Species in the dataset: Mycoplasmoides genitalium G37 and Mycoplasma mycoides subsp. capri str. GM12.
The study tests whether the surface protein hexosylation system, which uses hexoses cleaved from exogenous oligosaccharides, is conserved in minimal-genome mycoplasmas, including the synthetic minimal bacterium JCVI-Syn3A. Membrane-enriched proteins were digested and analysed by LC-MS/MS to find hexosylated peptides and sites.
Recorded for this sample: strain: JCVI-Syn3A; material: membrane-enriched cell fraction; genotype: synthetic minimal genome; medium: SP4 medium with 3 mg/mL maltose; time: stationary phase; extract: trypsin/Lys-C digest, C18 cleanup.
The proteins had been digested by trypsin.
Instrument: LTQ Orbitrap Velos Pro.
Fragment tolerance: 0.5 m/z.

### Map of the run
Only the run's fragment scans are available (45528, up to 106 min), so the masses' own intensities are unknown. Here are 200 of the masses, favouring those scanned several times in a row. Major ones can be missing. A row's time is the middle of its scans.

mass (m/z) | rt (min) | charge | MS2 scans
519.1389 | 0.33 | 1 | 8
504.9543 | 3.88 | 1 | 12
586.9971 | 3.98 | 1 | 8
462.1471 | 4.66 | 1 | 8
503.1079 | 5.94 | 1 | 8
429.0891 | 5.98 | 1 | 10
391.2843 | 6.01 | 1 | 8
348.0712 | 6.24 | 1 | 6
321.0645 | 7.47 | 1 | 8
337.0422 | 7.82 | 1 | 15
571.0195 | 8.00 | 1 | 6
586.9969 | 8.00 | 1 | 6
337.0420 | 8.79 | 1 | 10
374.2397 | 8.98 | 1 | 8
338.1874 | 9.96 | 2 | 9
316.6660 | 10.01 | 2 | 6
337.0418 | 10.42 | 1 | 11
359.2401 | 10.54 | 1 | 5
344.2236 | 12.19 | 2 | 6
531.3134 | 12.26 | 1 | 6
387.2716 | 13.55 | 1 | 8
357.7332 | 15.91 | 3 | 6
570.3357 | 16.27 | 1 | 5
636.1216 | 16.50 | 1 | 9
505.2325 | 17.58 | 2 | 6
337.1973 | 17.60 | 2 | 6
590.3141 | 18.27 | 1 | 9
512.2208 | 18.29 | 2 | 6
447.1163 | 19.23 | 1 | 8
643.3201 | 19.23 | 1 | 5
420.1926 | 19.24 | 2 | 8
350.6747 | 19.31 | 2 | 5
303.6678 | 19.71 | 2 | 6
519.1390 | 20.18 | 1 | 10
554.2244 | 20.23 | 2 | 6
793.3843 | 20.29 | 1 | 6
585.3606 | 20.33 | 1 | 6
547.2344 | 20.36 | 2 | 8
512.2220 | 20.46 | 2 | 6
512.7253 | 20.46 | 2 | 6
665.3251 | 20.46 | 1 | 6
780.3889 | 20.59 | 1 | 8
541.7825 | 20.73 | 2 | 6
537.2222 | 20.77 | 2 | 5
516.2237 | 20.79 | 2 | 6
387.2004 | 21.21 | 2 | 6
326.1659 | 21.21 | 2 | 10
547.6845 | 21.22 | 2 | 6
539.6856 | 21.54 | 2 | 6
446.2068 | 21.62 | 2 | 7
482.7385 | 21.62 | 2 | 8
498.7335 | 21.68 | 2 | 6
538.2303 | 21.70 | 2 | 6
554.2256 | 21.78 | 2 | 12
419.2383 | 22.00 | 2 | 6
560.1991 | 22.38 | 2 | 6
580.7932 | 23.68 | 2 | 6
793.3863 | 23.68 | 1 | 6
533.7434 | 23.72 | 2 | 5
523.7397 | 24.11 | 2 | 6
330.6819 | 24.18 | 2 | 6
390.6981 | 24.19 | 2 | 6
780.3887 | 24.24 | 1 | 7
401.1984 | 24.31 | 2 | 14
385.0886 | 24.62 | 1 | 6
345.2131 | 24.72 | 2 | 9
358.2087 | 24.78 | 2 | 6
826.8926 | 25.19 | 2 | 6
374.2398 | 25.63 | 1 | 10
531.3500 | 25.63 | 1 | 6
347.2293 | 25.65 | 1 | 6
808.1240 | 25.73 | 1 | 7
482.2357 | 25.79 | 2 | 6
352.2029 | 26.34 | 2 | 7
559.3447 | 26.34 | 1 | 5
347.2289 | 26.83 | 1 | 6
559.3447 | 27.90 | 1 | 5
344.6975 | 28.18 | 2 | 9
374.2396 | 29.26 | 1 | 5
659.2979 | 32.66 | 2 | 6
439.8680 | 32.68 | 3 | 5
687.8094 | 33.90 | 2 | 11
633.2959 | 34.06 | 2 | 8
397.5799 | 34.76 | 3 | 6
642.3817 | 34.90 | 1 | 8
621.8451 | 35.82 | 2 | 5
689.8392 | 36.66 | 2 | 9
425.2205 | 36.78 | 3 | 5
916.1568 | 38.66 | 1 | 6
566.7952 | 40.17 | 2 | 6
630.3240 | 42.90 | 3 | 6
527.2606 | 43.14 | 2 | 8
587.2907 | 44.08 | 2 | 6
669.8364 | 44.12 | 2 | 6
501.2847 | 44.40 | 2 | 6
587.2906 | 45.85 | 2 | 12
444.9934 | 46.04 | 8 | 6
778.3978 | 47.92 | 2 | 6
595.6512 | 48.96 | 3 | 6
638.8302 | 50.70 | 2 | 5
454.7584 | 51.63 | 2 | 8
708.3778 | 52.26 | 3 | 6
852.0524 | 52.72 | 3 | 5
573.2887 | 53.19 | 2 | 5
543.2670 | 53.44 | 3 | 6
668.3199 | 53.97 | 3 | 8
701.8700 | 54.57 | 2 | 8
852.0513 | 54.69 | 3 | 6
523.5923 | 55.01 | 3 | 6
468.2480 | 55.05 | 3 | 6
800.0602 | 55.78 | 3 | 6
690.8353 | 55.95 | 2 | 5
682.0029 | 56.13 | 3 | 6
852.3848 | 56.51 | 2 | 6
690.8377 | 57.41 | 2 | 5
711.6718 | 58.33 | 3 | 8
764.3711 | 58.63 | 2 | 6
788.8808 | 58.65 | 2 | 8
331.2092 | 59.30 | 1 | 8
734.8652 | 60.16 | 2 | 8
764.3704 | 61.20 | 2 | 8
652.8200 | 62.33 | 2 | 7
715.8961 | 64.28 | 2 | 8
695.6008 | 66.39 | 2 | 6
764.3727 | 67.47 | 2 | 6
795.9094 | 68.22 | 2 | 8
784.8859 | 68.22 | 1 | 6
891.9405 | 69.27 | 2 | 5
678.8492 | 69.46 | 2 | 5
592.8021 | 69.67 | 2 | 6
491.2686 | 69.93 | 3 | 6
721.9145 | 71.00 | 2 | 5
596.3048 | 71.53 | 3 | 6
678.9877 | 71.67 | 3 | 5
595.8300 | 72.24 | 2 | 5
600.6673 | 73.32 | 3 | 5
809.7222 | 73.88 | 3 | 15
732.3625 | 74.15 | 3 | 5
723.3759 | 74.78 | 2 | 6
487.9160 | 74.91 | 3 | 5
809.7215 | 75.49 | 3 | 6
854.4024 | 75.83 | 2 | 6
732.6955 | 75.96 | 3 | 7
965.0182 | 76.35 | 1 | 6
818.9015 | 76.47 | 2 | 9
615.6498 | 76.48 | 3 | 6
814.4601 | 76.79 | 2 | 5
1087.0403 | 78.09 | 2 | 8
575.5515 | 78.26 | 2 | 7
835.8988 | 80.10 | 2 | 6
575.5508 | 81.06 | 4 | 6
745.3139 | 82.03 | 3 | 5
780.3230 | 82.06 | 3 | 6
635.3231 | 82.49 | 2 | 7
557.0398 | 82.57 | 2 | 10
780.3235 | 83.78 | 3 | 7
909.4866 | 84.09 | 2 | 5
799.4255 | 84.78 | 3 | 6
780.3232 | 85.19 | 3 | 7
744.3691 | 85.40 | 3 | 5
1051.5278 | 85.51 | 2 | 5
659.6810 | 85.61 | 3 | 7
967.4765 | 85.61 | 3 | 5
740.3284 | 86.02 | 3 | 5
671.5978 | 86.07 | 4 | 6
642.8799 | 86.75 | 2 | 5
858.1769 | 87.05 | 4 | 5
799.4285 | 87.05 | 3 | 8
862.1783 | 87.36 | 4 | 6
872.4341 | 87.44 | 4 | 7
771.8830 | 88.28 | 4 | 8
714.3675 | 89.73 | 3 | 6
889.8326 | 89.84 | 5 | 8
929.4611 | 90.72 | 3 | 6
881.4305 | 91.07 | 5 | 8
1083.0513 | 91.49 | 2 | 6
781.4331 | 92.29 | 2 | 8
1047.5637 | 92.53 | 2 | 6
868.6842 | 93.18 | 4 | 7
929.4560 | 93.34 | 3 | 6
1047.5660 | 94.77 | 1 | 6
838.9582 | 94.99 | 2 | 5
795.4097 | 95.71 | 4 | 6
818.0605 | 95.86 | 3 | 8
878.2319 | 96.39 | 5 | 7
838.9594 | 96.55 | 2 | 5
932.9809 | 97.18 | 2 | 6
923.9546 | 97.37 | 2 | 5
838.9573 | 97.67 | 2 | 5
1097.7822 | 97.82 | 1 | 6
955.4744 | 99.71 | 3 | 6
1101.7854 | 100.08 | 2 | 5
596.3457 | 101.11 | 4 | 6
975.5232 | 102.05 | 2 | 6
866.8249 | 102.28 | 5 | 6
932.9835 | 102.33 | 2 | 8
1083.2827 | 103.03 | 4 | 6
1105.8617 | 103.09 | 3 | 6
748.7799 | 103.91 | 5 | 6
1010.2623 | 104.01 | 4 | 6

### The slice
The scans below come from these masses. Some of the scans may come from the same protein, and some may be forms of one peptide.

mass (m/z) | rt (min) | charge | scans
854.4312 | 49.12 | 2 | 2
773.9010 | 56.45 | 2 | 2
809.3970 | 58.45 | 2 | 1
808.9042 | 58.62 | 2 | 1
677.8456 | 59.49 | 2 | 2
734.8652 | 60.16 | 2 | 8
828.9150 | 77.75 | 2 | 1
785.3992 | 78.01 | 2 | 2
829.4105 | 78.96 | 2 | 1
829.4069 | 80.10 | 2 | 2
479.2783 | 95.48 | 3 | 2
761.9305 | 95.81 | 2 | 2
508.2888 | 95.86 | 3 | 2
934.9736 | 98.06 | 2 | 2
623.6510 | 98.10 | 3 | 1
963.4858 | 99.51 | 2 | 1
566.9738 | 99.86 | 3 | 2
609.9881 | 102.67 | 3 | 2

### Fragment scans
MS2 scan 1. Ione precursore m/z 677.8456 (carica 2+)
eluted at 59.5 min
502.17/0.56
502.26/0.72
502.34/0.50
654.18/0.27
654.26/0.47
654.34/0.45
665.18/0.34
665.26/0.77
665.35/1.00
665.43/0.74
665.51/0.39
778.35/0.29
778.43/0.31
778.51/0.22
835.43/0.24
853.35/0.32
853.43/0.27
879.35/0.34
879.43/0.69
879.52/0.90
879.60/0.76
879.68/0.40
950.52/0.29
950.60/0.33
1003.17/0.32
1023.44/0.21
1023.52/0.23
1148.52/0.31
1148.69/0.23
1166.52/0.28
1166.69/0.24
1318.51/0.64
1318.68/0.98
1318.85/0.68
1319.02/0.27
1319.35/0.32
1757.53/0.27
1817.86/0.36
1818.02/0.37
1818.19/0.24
Putative IDs:
1. STDTATLYGLANK (prob. 0.99)
Protein: Lipoprotein (TS59_0548, A0AAE2JSU1, Mycoplasma mycoides)
Annotated peaks: {"y5": 502.26, "y6": 665.35, "y7": 778.43, "b8-H2O": 835.43, "b8": 853.35, "y8": 879.52, "y9": 950.60, "b10": 1023.52, "y11-H2O": 1148.69, "y11": 1166.52}

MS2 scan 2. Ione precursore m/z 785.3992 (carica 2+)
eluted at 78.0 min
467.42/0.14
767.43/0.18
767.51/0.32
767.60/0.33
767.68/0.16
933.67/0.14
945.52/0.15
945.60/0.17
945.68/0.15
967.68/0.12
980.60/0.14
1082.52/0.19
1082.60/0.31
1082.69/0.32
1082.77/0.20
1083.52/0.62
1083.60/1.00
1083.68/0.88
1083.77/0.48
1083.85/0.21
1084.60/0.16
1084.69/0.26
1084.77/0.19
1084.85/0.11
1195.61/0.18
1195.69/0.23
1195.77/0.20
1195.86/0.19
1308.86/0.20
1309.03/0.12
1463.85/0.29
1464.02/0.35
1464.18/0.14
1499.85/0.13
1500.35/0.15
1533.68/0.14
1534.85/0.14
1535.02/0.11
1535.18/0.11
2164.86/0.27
Putative IDs:
1. NFILNDSSNSAFIK (prob. 0.60)
2. NM[Oxidation]IIDQVNSYTKK (prob. 0.15)
The fragments do not clearly separate these candidates.
Protein: Lipoprotein (TS59_0548, A0AAE2JSU1, Mycoplasma mycoides), if the peptide is right
Annotated peaks for the leading candidate: {"y10": 1082.69, "y11": 1195.69, "y12": 1308.86}

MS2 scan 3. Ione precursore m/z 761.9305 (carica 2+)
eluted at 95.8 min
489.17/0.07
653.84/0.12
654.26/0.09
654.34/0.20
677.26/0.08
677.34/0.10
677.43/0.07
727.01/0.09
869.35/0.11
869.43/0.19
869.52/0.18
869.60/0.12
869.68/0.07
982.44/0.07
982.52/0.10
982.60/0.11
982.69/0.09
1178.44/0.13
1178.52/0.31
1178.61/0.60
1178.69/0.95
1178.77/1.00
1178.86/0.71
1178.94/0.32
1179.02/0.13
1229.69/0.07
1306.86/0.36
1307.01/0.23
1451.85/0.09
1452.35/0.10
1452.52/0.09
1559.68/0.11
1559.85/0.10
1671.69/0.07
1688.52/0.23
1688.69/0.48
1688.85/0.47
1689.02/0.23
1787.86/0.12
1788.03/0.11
Putative IDs:
1. SEKPVIFSDLIFK (prob. 0.90)
Protein: Lipoprotein (TS59_0548, A0AAE2JSU1, Mycoplasma mycoides)
Annotated peaks: {"y11++": 653.84, "b6": 654.34, "y7": 869.43, "y8": 982.60, "y10": 1178.77, "b11": 1229.69, "y11": 1306.86}

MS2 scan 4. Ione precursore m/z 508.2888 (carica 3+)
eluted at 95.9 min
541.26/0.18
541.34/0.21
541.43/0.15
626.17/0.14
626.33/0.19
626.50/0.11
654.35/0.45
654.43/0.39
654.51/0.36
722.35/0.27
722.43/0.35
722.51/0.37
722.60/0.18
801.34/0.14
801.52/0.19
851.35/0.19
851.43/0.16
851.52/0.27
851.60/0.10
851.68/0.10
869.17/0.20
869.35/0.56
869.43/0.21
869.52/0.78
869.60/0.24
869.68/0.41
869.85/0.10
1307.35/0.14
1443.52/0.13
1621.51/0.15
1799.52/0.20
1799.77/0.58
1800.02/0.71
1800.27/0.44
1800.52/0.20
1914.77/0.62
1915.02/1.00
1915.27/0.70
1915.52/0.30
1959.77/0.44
Putative IDs:
1. SEKPVIFSDLIFK (prob. 0.90)
Protein: Lipoprotein (TS59_0548, A0AAE2JSU1, Mycoplasma mycoides)
Annotated peaks: {"b5 or y9++": 541.26, "b6 or y11++": 654.35, "y6": 722.51, "b7": 801.52, "y7-H2O": 851.52, "y7": 869.52}

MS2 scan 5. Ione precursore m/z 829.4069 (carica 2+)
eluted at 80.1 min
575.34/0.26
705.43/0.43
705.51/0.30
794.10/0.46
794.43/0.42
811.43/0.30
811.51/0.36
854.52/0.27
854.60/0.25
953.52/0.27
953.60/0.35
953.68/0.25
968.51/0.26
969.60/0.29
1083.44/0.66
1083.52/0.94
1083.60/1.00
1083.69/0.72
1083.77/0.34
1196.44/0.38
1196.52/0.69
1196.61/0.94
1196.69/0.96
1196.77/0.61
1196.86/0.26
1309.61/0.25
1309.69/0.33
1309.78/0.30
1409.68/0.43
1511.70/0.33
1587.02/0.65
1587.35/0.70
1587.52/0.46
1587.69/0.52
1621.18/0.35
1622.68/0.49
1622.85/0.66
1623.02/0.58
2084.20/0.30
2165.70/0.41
Putative IDs:
1. SNFILNDSSN[Deamidated]SAFIK (prob. 0.75)
2. SNFILN[Deamidated]DSSNSAFIK (prob. 0.05)
The peaks do not settle the modification site.
Protein: Lipoprotein (TS59_0548, A0AAE2JSU1, Mycoplasma mycoides), if the peptide is right
Annotated peaks for the leading candidate: {"b5": 575.34, "y8": 854.52, "y9": 969.60, "y10": 1083.60, "y11": 1196.69, "y12": 1309.69, "b14": 1511.70}

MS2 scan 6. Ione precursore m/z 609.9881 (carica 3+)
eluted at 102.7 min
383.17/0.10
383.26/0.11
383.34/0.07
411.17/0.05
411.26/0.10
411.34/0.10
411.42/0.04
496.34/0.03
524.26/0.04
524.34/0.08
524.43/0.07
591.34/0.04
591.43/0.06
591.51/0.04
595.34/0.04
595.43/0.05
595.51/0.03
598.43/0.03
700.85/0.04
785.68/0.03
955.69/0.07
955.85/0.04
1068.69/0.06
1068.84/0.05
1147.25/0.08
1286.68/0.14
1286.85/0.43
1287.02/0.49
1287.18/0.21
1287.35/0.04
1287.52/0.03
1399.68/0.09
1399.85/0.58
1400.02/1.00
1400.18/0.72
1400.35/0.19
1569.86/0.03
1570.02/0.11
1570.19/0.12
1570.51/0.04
Putative IDs:
1. EEGIIAFIDGDGLHITK (prob. 0.90)
Protein: Lipoprotein (TS59_0548, A0AAE2JSU1, Mycoplasma mycoides)
Annotated peaks: {"b4-H2O": 411.26, "b6-H2O": 595.43, "y13++": 700.85, "y15++": 785.68, "y9": 955.69, "y10": 1068.69, "y12": 1287.02, "y13": 1400.02, "y15": 1570.19}

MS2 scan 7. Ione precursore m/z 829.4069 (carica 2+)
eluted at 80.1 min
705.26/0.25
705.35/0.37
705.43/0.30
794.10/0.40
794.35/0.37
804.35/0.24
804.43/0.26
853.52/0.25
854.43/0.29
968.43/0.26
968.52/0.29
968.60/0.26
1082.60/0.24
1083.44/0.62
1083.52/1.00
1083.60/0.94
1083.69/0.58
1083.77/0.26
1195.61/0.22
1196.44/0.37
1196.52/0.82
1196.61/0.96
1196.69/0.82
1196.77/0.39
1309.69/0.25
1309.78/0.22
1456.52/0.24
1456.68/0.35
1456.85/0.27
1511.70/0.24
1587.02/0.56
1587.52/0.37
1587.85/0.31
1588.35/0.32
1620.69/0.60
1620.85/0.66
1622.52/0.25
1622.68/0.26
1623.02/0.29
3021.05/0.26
Putative IDs:
1. SNFILNDSSN[Deamidated]SAFIK (prob. 0.45)
2. SNFILN[Deamidated]DSSNSAFIK (prob. 0.40)
The peaks do not settle the modification site.
Protein: Lipoprotein (TS59_0548, A0AAE2JSU1, Mycoplasma mycoides)
Annotated peaks for the leading candidate: {"b7": 804.43, "y8": 854.43, "y10": 1083.52, "y11": 1196.61, "y12": 1309.69, "y13": 1456.68, "b14": 1511.70}

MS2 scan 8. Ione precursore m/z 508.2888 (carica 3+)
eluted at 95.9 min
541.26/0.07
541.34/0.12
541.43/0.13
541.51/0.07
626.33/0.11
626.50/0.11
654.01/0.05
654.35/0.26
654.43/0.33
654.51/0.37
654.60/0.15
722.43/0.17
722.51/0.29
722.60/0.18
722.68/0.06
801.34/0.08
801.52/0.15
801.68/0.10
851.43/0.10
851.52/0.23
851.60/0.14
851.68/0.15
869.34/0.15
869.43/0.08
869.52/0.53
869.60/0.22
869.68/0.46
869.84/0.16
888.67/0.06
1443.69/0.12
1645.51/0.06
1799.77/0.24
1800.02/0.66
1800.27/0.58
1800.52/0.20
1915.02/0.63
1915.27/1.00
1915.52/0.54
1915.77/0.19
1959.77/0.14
The same precursor as scan 4 and at about the same time. Recurring here: scan 4's b7, y6 and y7.
Putative IDs:
1. SEKPVIFSDLIFK (prob. 0.90)
Protein: Lipoprotein (TS59_0548, A0AAE2JSU1, Mycoplasma mycoides)
Annotated peaks: {"b5 or y9++": 541.34, "y11++": 654.01, "y6": 722.51, "b7": 801.52, "y7-H2O": 851.52, "y7": 869.52, "b8": 888.67}

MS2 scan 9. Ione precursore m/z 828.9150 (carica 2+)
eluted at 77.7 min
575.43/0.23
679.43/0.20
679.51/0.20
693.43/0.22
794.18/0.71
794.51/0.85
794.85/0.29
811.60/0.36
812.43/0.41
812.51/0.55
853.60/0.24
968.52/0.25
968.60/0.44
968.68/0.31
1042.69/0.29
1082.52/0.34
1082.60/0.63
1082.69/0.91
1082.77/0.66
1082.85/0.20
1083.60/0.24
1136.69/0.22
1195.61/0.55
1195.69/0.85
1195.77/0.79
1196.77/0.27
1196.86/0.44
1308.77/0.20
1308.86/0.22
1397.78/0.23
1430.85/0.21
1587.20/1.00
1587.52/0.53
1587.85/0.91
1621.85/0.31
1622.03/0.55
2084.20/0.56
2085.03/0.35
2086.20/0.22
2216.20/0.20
Putative IDs:
1. SNFILNDSSNSAFIK (prob. 0.90)
Protein: Lipoprotein (TS59_0548, A0AAE2JSU1, Mycoplasma mycoides)
Annotated peaks: {"b5": 575.43, "y6": 679.43, "y8": 853.60, "y9": 968.60, "y10": 1082.69, "y11": 1195.69, "y12": 1308.86, "b13": 1397.78}

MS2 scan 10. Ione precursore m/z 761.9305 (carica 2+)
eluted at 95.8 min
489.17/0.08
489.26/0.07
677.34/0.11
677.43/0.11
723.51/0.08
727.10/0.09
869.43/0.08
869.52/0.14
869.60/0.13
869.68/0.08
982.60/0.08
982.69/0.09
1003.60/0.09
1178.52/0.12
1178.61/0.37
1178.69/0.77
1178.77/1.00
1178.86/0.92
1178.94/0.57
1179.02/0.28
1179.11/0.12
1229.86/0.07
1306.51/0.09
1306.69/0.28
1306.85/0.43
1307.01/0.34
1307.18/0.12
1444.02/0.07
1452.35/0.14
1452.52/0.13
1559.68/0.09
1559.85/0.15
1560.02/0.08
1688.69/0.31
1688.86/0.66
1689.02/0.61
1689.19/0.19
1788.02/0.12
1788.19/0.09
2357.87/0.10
Same precursor as scan 3 and at about the same time. Recurring here: that scan's b11, y7, y8, y10 and y11.
Putative IDs:
1. SEKPVIFSDLIFK (prob. 0.90)
Protein: Lipoprotein (TS59_0548, A0AAE2JSU1, Mycoplasma mycoides)
Annotated peaks: {"y7": 869.52, "y8": 982.69, "b9": 1003.60, "y10": 1178.77, "b11": 1229.86, "y11": 1306.85}

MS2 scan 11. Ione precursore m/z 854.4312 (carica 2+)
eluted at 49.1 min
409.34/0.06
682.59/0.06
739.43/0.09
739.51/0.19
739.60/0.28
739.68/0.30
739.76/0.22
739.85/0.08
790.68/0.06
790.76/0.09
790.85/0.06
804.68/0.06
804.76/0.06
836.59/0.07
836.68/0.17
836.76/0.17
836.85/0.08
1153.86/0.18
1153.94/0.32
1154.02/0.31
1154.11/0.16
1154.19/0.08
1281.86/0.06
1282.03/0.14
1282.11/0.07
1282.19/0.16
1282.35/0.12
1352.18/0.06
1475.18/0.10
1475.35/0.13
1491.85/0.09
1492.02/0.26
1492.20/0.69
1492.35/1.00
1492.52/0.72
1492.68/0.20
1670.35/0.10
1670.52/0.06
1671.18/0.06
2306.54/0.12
Putative IDs:
1. TDPIKGEYGAISNSQK (prob. 0.90)
Protein: Lipoprotein (TS59_0548, A0AAE2JSU1, Mycoplasma mycoides)
Annotated peaks: {"b4-H2O": 409.34, "y8": 804.76, "y11": 1153.94, "y12": 1282.03, "y14-NH3": 1475.18, "y14": 1492.20}

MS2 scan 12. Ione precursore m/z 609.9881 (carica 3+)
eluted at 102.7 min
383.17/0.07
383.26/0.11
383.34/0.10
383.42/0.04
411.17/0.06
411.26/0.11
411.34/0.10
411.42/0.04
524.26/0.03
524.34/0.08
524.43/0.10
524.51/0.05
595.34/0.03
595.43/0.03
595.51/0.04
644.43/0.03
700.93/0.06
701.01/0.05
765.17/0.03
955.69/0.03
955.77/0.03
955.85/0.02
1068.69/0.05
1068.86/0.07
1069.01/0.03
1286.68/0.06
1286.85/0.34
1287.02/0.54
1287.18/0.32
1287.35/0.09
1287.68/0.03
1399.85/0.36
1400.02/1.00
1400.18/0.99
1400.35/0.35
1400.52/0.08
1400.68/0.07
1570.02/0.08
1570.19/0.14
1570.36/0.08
The same precursor as scan 6 and at about the same time. The peaks in common include that scan's y9, y10, y12, y13 and y15.
Putative IDs:
1. EEGIIAFIDGDGLHITK (prob. 0.90)
Protein: Lipoprotein (TS59_0548, A0AAE2JSU1, Mycoplasma mycoides)
Annotated peaks: {"b4-H2O": 411.26, "y15+++ or b5-H2O": 524.34, "b6-H2O": 595.51, "y9": 955.69, "y10": 1068.86, "y12": 1287.02, "y13": 1400.02, "y15": 1570.19}

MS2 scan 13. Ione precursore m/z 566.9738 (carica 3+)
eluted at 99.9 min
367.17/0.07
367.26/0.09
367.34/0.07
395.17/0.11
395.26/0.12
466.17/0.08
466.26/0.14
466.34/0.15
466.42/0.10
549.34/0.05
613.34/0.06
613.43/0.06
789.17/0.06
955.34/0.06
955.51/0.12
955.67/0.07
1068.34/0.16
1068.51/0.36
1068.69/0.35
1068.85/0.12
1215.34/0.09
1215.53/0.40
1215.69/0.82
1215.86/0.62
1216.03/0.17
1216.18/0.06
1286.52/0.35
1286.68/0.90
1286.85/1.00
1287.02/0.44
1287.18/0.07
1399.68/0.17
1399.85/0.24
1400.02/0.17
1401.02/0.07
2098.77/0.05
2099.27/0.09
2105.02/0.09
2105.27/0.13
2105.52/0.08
Against scan 6, this peptide measures about 129.04 Da lighter. Recurring here: that scan's y9, y10, y12 and y13.
Putative IDs:
1. EGIIAFIDGDGLHITK (prob. 0.85)
Protein: Lipoprotein (TS59_0548, A0AAE2JSU1, Mycoplasma mycoides)
Annotated peaks: {"b4-H2O": 395.26, "b5-H2O": 466.34, "b6-H2O": 613.43, "y9": 955.51, "y10": 1068.51, "y11": 1215.69, "y12": 1286.85, "y13": 1399.85}

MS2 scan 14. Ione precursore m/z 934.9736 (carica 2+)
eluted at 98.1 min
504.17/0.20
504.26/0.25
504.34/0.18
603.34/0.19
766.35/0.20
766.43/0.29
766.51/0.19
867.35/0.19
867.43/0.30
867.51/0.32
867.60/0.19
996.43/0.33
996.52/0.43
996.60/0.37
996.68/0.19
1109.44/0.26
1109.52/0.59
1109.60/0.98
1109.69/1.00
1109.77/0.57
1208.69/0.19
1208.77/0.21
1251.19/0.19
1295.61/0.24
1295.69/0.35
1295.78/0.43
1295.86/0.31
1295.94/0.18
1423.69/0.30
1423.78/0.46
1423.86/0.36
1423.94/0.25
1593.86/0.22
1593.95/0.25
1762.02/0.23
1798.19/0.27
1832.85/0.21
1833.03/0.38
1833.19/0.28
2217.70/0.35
Putative IDs:
1. FQGIQSVLETYVGNDAK (prob. 0.99)
Protein: Lipoprotein (TS59_0548, A0AAE2JSU1, Mycoplasma mycoides)
Annotated peaks: {"y5": 504.26, "y6": 603.34, "y7": 766.43, "y8": 867.51, "y9": 996.52, "y10": 1109.69, "y11": 1208.77, "y12": 1295.78, "y13": 1423.78, "y15": 1593.95}

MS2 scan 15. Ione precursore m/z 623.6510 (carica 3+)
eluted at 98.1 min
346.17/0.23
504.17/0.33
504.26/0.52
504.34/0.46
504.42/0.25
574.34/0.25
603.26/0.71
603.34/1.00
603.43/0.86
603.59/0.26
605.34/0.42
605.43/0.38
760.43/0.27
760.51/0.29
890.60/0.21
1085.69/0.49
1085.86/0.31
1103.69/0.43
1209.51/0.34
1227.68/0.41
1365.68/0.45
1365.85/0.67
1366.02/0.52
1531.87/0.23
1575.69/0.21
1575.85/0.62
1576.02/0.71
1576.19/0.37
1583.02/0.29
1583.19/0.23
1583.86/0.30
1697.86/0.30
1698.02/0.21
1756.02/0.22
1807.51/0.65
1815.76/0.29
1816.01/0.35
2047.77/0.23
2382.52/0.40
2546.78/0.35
Putative IDs:
1. FQGIQSVLETYVGNDAK (prob. 0.90)
Protein: Lipoprotein (TS59_0548, A0AAE2JSU1, Mycoplasma mycoides)
Annotated peaks: {"y5": 504.26, "b5": 574.34, "y6": 603.34, "b7": 760.51, "b10": 1103.69, "b12": 1365.85}

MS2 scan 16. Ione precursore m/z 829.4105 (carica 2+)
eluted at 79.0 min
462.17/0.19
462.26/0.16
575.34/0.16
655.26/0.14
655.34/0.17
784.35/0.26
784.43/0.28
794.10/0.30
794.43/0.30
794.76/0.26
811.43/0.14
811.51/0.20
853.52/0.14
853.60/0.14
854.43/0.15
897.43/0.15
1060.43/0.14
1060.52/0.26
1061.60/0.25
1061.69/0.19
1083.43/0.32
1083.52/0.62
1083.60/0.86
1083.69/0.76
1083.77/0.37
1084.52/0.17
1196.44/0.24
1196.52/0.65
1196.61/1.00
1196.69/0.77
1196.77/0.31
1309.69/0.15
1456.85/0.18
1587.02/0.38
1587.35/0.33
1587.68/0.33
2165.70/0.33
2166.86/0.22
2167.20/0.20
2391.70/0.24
Putative IDs:
1. SNFILNDSSN[Deamidated]SAFIK (prob. 0.35)
2. SNFILN[Deamidated]DSSNSAFIK (prob. 0.30)
The peaks do not settle the modification site.
Protein: Lipoprotein (TS59_0548, A0AAE2JSU1, Mycoplasma mycoides), if the peptide is right
Annotated peaks for the leading candidate: {"b4": 462.17, "b5": 575.34, "y12++": 655.34, "y8": 854.43, "y10": 1083.60, "y11": 1196.61, "y12": 1309.69, "y13": 1456.85}

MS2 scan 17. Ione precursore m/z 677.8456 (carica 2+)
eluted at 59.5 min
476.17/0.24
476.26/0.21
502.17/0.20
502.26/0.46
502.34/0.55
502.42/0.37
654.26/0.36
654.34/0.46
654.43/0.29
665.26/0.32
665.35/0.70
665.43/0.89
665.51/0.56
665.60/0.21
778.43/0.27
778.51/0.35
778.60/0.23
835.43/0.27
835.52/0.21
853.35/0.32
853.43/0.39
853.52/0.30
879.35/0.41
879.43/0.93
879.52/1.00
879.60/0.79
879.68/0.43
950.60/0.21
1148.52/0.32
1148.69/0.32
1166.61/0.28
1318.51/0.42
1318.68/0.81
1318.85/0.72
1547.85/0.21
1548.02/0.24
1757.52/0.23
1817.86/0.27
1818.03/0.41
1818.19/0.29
Same precursor as scan 1 and at about the same time. The peaks in common include that scan's b8, y5, y6, y7, y8, y9 and y11.
Putative IDs:
1. STDTATLYGLANK (prob. 0.99)
Protein: Lipoprotein (TS59_0548, A0AAE2JSU1, Mycoplasma mycoides)
Annotated peaks: {"b5": 476.17, "y5": 502.34, "y6": 665.43, "y7": 778.51, "b8-H2O": 835.43, "b8": 853.43, "y8": 879.52, "y9": 950.60, "y11": 1166.61}

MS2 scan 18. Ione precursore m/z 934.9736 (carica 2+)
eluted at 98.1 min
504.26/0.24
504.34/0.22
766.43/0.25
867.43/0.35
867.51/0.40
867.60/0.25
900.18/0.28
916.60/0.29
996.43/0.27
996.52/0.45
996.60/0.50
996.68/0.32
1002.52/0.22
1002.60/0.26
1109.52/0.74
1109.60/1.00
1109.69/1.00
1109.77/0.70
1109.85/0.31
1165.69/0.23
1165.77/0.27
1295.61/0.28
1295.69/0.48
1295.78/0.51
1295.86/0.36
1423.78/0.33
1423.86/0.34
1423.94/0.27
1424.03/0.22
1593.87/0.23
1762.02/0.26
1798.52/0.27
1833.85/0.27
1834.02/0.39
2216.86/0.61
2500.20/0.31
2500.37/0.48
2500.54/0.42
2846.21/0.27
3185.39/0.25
The same precursor as scan 14 and at about the same time. Recurring here: that scan's y5, y7, y8, y9, y10, y12, y13 and y15.
Putative IDs:
1. FQGIQSVLETYVGNDAK (prob. 0.90)
Protein: Lipoprotein (TS59_0548, A0AAE2JSU1, Mycoplasma mycoides)
Annotated peaks: {"y5": 504.26, "y7": 766.43, "y8": 867.51, "y9": 996.60, "b9": 1002.60, "y10": 1109.69, "y12": 1295.78, "y13": 1423.86, "y15": 1593.87}

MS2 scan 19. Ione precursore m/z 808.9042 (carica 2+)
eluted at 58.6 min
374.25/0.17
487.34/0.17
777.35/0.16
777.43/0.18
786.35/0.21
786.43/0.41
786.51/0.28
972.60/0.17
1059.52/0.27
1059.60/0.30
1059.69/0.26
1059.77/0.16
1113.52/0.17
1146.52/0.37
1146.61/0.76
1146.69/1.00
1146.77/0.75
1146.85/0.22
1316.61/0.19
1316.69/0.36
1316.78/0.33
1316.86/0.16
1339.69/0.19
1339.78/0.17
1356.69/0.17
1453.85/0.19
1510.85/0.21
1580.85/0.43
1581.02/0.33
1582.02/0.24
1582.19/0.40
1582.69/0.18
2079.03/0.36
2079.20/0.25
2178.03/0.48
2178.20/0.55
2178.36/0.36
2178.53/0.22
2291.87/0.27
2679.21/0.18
Putative IDs:
1. WNGISSNNQELINK (prob. 0.99)
Protein: Lipoprotein (TS59_0548, A0AAE2JSU1, Mycoplasma mycoides)
Annotated peaks: {"y3": 374.25, "y4": 487.34, "y8": 972.60, "y9": 1059.60, "b10-NH3": 1113.52, "y10": 1146.69, "y12": 1316.69, "b12-NH3": 1339.69, "b12": 1356.69, "b13-NH3": 1453.85}

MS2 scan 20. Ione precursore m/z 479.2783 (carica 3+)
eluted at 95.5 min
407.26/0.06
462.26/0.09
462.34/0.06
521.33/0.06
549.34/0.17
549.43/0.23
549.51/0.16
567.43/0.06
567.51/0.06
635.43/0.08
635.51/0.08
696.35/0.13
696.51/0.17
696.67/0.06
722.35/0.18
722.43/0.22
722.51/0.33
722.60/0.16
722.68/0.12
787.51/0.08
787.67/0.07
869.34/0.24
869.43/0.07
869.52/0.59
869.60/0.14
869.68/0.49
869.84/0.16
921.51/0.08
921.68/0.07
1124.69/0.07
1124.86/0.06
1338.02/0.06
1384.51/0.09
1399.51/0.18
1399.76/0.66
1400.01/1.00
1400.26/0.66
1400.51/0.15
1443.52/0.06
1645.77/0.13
Putative IDs:
1. EKPVIFSDLIFK (prob. 0.90)
Protein: Lipoprotein (TS59_0548, A0AAE2JSU1, Mycoplasma mycoides)
Annotated peaks: {"y3": 407.26, "b5-H2O": 549.43, "b5": 567.51, "y5": 635.51, "b6-H2O": 696.51, "y6": 722.51, "y7": 869.52, "b10-H2O": 1124.69}

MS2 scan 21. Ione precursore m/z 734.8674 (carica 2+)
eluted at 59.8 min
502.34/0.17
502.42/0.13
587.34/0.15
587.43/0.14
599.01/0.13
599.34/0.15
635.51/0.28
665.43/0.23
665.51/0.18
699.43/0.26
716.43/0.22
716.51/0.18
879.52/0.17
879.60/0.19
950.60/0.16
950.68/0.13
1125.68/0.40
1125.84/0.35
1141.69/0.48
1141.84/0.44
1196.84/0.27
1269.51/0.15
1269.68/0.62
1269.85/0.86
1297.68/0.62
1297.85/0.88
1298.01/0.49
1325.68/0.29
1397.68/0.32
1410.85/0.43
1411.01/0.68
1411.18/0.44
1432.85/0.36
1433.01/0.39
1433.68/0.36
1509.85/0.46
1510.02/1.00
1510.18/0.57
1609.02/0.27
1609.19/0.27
Compared with scan 1, the neutral mass is about 114.04 Da heavier. The peaks in common include scan 1's y5, y6, y8 and y9.
Putative IDs:
1. NSTDTATLYGLANK (prob. 0.90)
Protein: Lipoprotein (TS59_0548, A0AAE2JSU1, Mycoplasma mycoides)
Annotated peaks: {"y5": 502.34, "y6": 665.43, "y8": 879.60, "y9": 950.60}

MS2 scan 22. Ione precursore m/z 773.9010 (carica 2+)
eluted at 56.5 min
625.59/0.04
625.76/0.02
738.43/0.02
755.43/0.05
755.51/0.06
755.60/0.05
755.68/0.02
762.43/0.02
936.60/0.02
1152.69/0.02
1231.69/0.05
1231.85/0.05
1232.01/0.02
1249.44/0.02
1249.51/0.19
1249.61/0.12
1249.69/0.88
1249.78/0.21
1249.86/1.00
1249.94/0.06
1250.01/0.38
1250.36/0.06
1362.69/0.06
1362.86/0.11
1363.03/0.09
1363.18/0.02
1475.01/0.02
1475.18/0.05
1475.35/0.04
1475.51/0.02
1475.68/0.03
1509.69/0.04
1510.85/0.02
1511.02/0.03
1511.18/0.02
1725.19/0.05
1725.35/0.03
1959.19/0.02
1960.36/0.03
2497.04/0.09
Putative IDs:
1. ALIPTDSSGQDLTTK (prob. 0.90)
Protein: Lipoprotein (TS59_0548, A0AAE2JSU1, Mycoplasma mycoides)
Annotated peaks: {"y12++": 625.59, "y9": 936.60, "y11": 1152.69, "y12-H2O": 1231.85, "y12": 1249.86, "y13": 1362.86, "y14": 1475.68}

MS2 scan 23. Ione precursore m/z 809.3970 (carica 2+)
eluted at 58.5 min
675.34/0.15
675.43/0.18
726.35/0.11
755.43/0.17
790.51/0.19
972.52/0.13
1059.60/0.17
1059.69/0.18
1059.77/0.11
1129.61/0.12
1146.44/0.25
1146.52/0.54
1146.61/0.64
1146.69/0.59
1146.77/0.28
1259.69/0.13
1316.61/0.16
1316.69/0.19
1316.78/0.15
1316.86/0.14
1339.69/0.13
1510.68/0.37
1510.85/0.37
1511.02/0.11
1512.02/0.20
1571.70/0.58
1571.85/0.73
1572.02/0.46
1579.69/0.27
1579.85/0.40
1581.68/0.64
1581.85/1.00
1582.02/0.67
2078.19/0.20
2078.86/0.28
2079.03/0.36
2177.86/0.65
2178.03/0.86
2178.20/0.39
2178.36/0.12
Relative to scan 19, this peptide measures about 0.99 Da heavier. Shared peaks include scan 19's y8, y9, y10 and y12.
Putative IDs:
1. WN[Deamidated]GISSNNQELINK (prob. 0.85)
Protein: Lipoprotein (TS59_0548, A0AAE2JSU1, Mycoplasma mycoides)
Annotated peaks: {"y6-H2O": 726.35, "y8": 972.52, "y9": 1059.69, "y10-NH3": 1129.61, "y10": 1146.61, "y11": 1259.69, "y12": 1316.69, "b12-H2O": 1339.69}

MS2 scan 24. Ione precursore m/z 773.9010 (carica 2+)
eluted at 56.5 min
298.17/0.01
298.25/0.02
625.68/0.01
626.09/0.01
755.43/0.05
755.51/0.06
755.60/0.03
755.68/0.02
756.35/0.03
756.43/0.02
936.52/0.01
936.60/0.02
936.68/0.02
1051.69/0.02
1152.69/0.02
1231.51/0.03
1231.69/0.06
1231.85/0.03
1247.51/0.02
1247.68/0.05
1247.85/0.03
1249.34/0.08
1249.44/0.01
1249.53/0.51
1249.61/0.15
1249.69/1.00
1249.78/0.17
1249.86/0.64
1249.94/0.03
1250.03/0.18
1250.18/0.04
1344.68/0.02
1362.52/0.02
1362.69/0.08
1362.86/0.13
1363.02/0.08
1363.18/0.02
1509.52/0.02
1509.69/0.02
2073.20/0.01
The same precursor as scan 22 and at about the same time. The peaks in common include scan 22's y9, y12 and y13.
Putative IDs:
1. ALIPTDSSGQDLTTK (prob. 0.90)
Protein: Lipoprotein (TS59_0548, A0AAE2JSU1, Mycoplasma mycoides)
Annotated peaks: {"y9": 936.60, "y12-H2O": 1231.69, "y12": 1249.69, "y13": 1362.86}

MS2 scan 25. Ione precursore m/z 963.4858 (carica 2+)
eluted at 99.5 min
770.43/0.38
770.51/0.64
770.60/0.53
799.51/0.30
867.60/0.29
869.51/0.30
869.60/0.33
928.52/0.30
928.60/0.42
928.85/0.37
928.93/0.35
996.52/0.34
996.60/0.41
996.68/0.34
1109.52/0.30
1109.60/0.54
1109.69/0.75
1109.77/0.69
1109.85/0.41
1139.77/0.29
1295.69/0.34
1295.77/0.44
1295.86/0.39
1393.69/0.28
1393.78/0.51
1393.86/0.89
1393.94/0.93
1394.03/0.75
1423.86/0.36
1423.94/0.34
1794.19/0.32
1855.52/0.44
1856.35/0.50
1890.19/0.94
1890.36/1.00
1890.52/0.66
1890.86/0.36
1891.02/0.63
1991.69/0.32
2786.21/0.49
Putative IDs:
1. [Carbamidomethyl]-FQGIQSVLETYVGNDAK (prob. 0.35)
Protein: Lipoprotein (TS59_0548, A0AAE2JSU1, Mycoplasma mycoides), if the peptide is right
Annotated peaks: {"b7-H2O": 799.51, "y8": 867.60, "y9": 996.60, "y10": 1109.69, "y12": 1295.77, "y13": 1423.86}

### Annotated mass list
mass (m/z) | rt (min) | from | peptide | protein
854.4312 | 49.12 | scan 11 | TDPIKGEYGAISNSQK | Lipoprotein (A0AAE2JSU1)
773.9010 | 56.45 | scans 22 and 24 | ALIPTDSSGQDLTTK | Lipoprotein (A0AAE2JSU1)
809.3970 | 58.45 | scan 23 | WN[Deamidated]GISSNNQELINK | Lipoprotein (A0AAE2JSU1)
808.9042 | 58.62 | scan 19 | WNGISSNNQELINK | Lipoprotein (A0AAE2JSU1)
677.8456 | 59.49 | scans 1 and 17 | STDTATLYGLANK | Lipoprotein (A0AAE2JSU1)
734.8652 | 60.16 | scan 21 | NSTDTATLYGLANK | Lipoprotein (A0AAE2JSU1)
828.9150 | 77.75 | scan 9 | SNFILNDSSNSAFIK | Lipoprotein (A0AAE2JSU1)
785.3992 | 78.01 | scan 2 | NFILNDSSNSAFIK (uncertain) | Lipoprotein (A0AAE2JSU1), if the peptide is right
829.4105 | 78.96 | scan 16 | SNFILNDSSN[Deamidated]SAFIK (only a guess) | Lipoprotein (A0AAE2JSU1), if the peptide is right
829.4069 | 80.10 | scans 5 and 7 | SNFILNDSSN[Deamidated]SAFIK (uncertain) | Lipoprotein (A0AAE2JSU1), if the peptide is right
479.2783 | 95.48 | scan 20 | EKPVIFSDLIFK | Lipoprotein (A0AAE2JSU1)
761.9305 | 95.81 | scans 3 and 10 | SEKPVIFSDLIFK | Lipoprotein (A0AAE2JSU1)
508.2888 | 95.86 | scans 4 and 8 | SEKPVIFSDLIFK | Lipoprotein (A0AAE2JSU1)
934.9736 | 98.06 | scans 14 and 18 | FQGIQSVLETYVGNDAK | Lipoprotein (A0AAE2JSU1)
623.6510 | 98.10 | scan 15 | FQGIQSVLETYVGNDAK | Lipoprotein (A0AAE2JSU1)
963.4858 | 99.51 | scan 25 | [Carbamidomethyl]-FQGIQSVLETYVGNDAK (only a guess) | Lipoprotein (A0AAE2JSU1), if the peptide is right
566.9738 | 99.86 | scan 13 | EGIIAFIDGDGLHITK | Lipoprotein (A0AAE2JSU1)
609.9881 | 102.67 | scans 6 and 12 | EEGIIAFIDGDGLHITK | Lipoprotein (A0AAE2JSU1)

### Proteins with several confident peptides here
- Scans 1, 3, 4, 6, 7, 8, 9, 10, 11, 12, 13, 14, 15, 17, 18, 19, 20, 21, 22, 23 and 24: 11 peptides of Lipoprotein (TS59_0548, A0AAE2JSU1, Mycoplasma mycoides). These scans cover residues 57-70, 114-127, 168-182, 372-387, 396-408, 426-440, 445-461 and 659-675 of its 970 residues. Scans 2, 5, 16 and 25 may belong here too.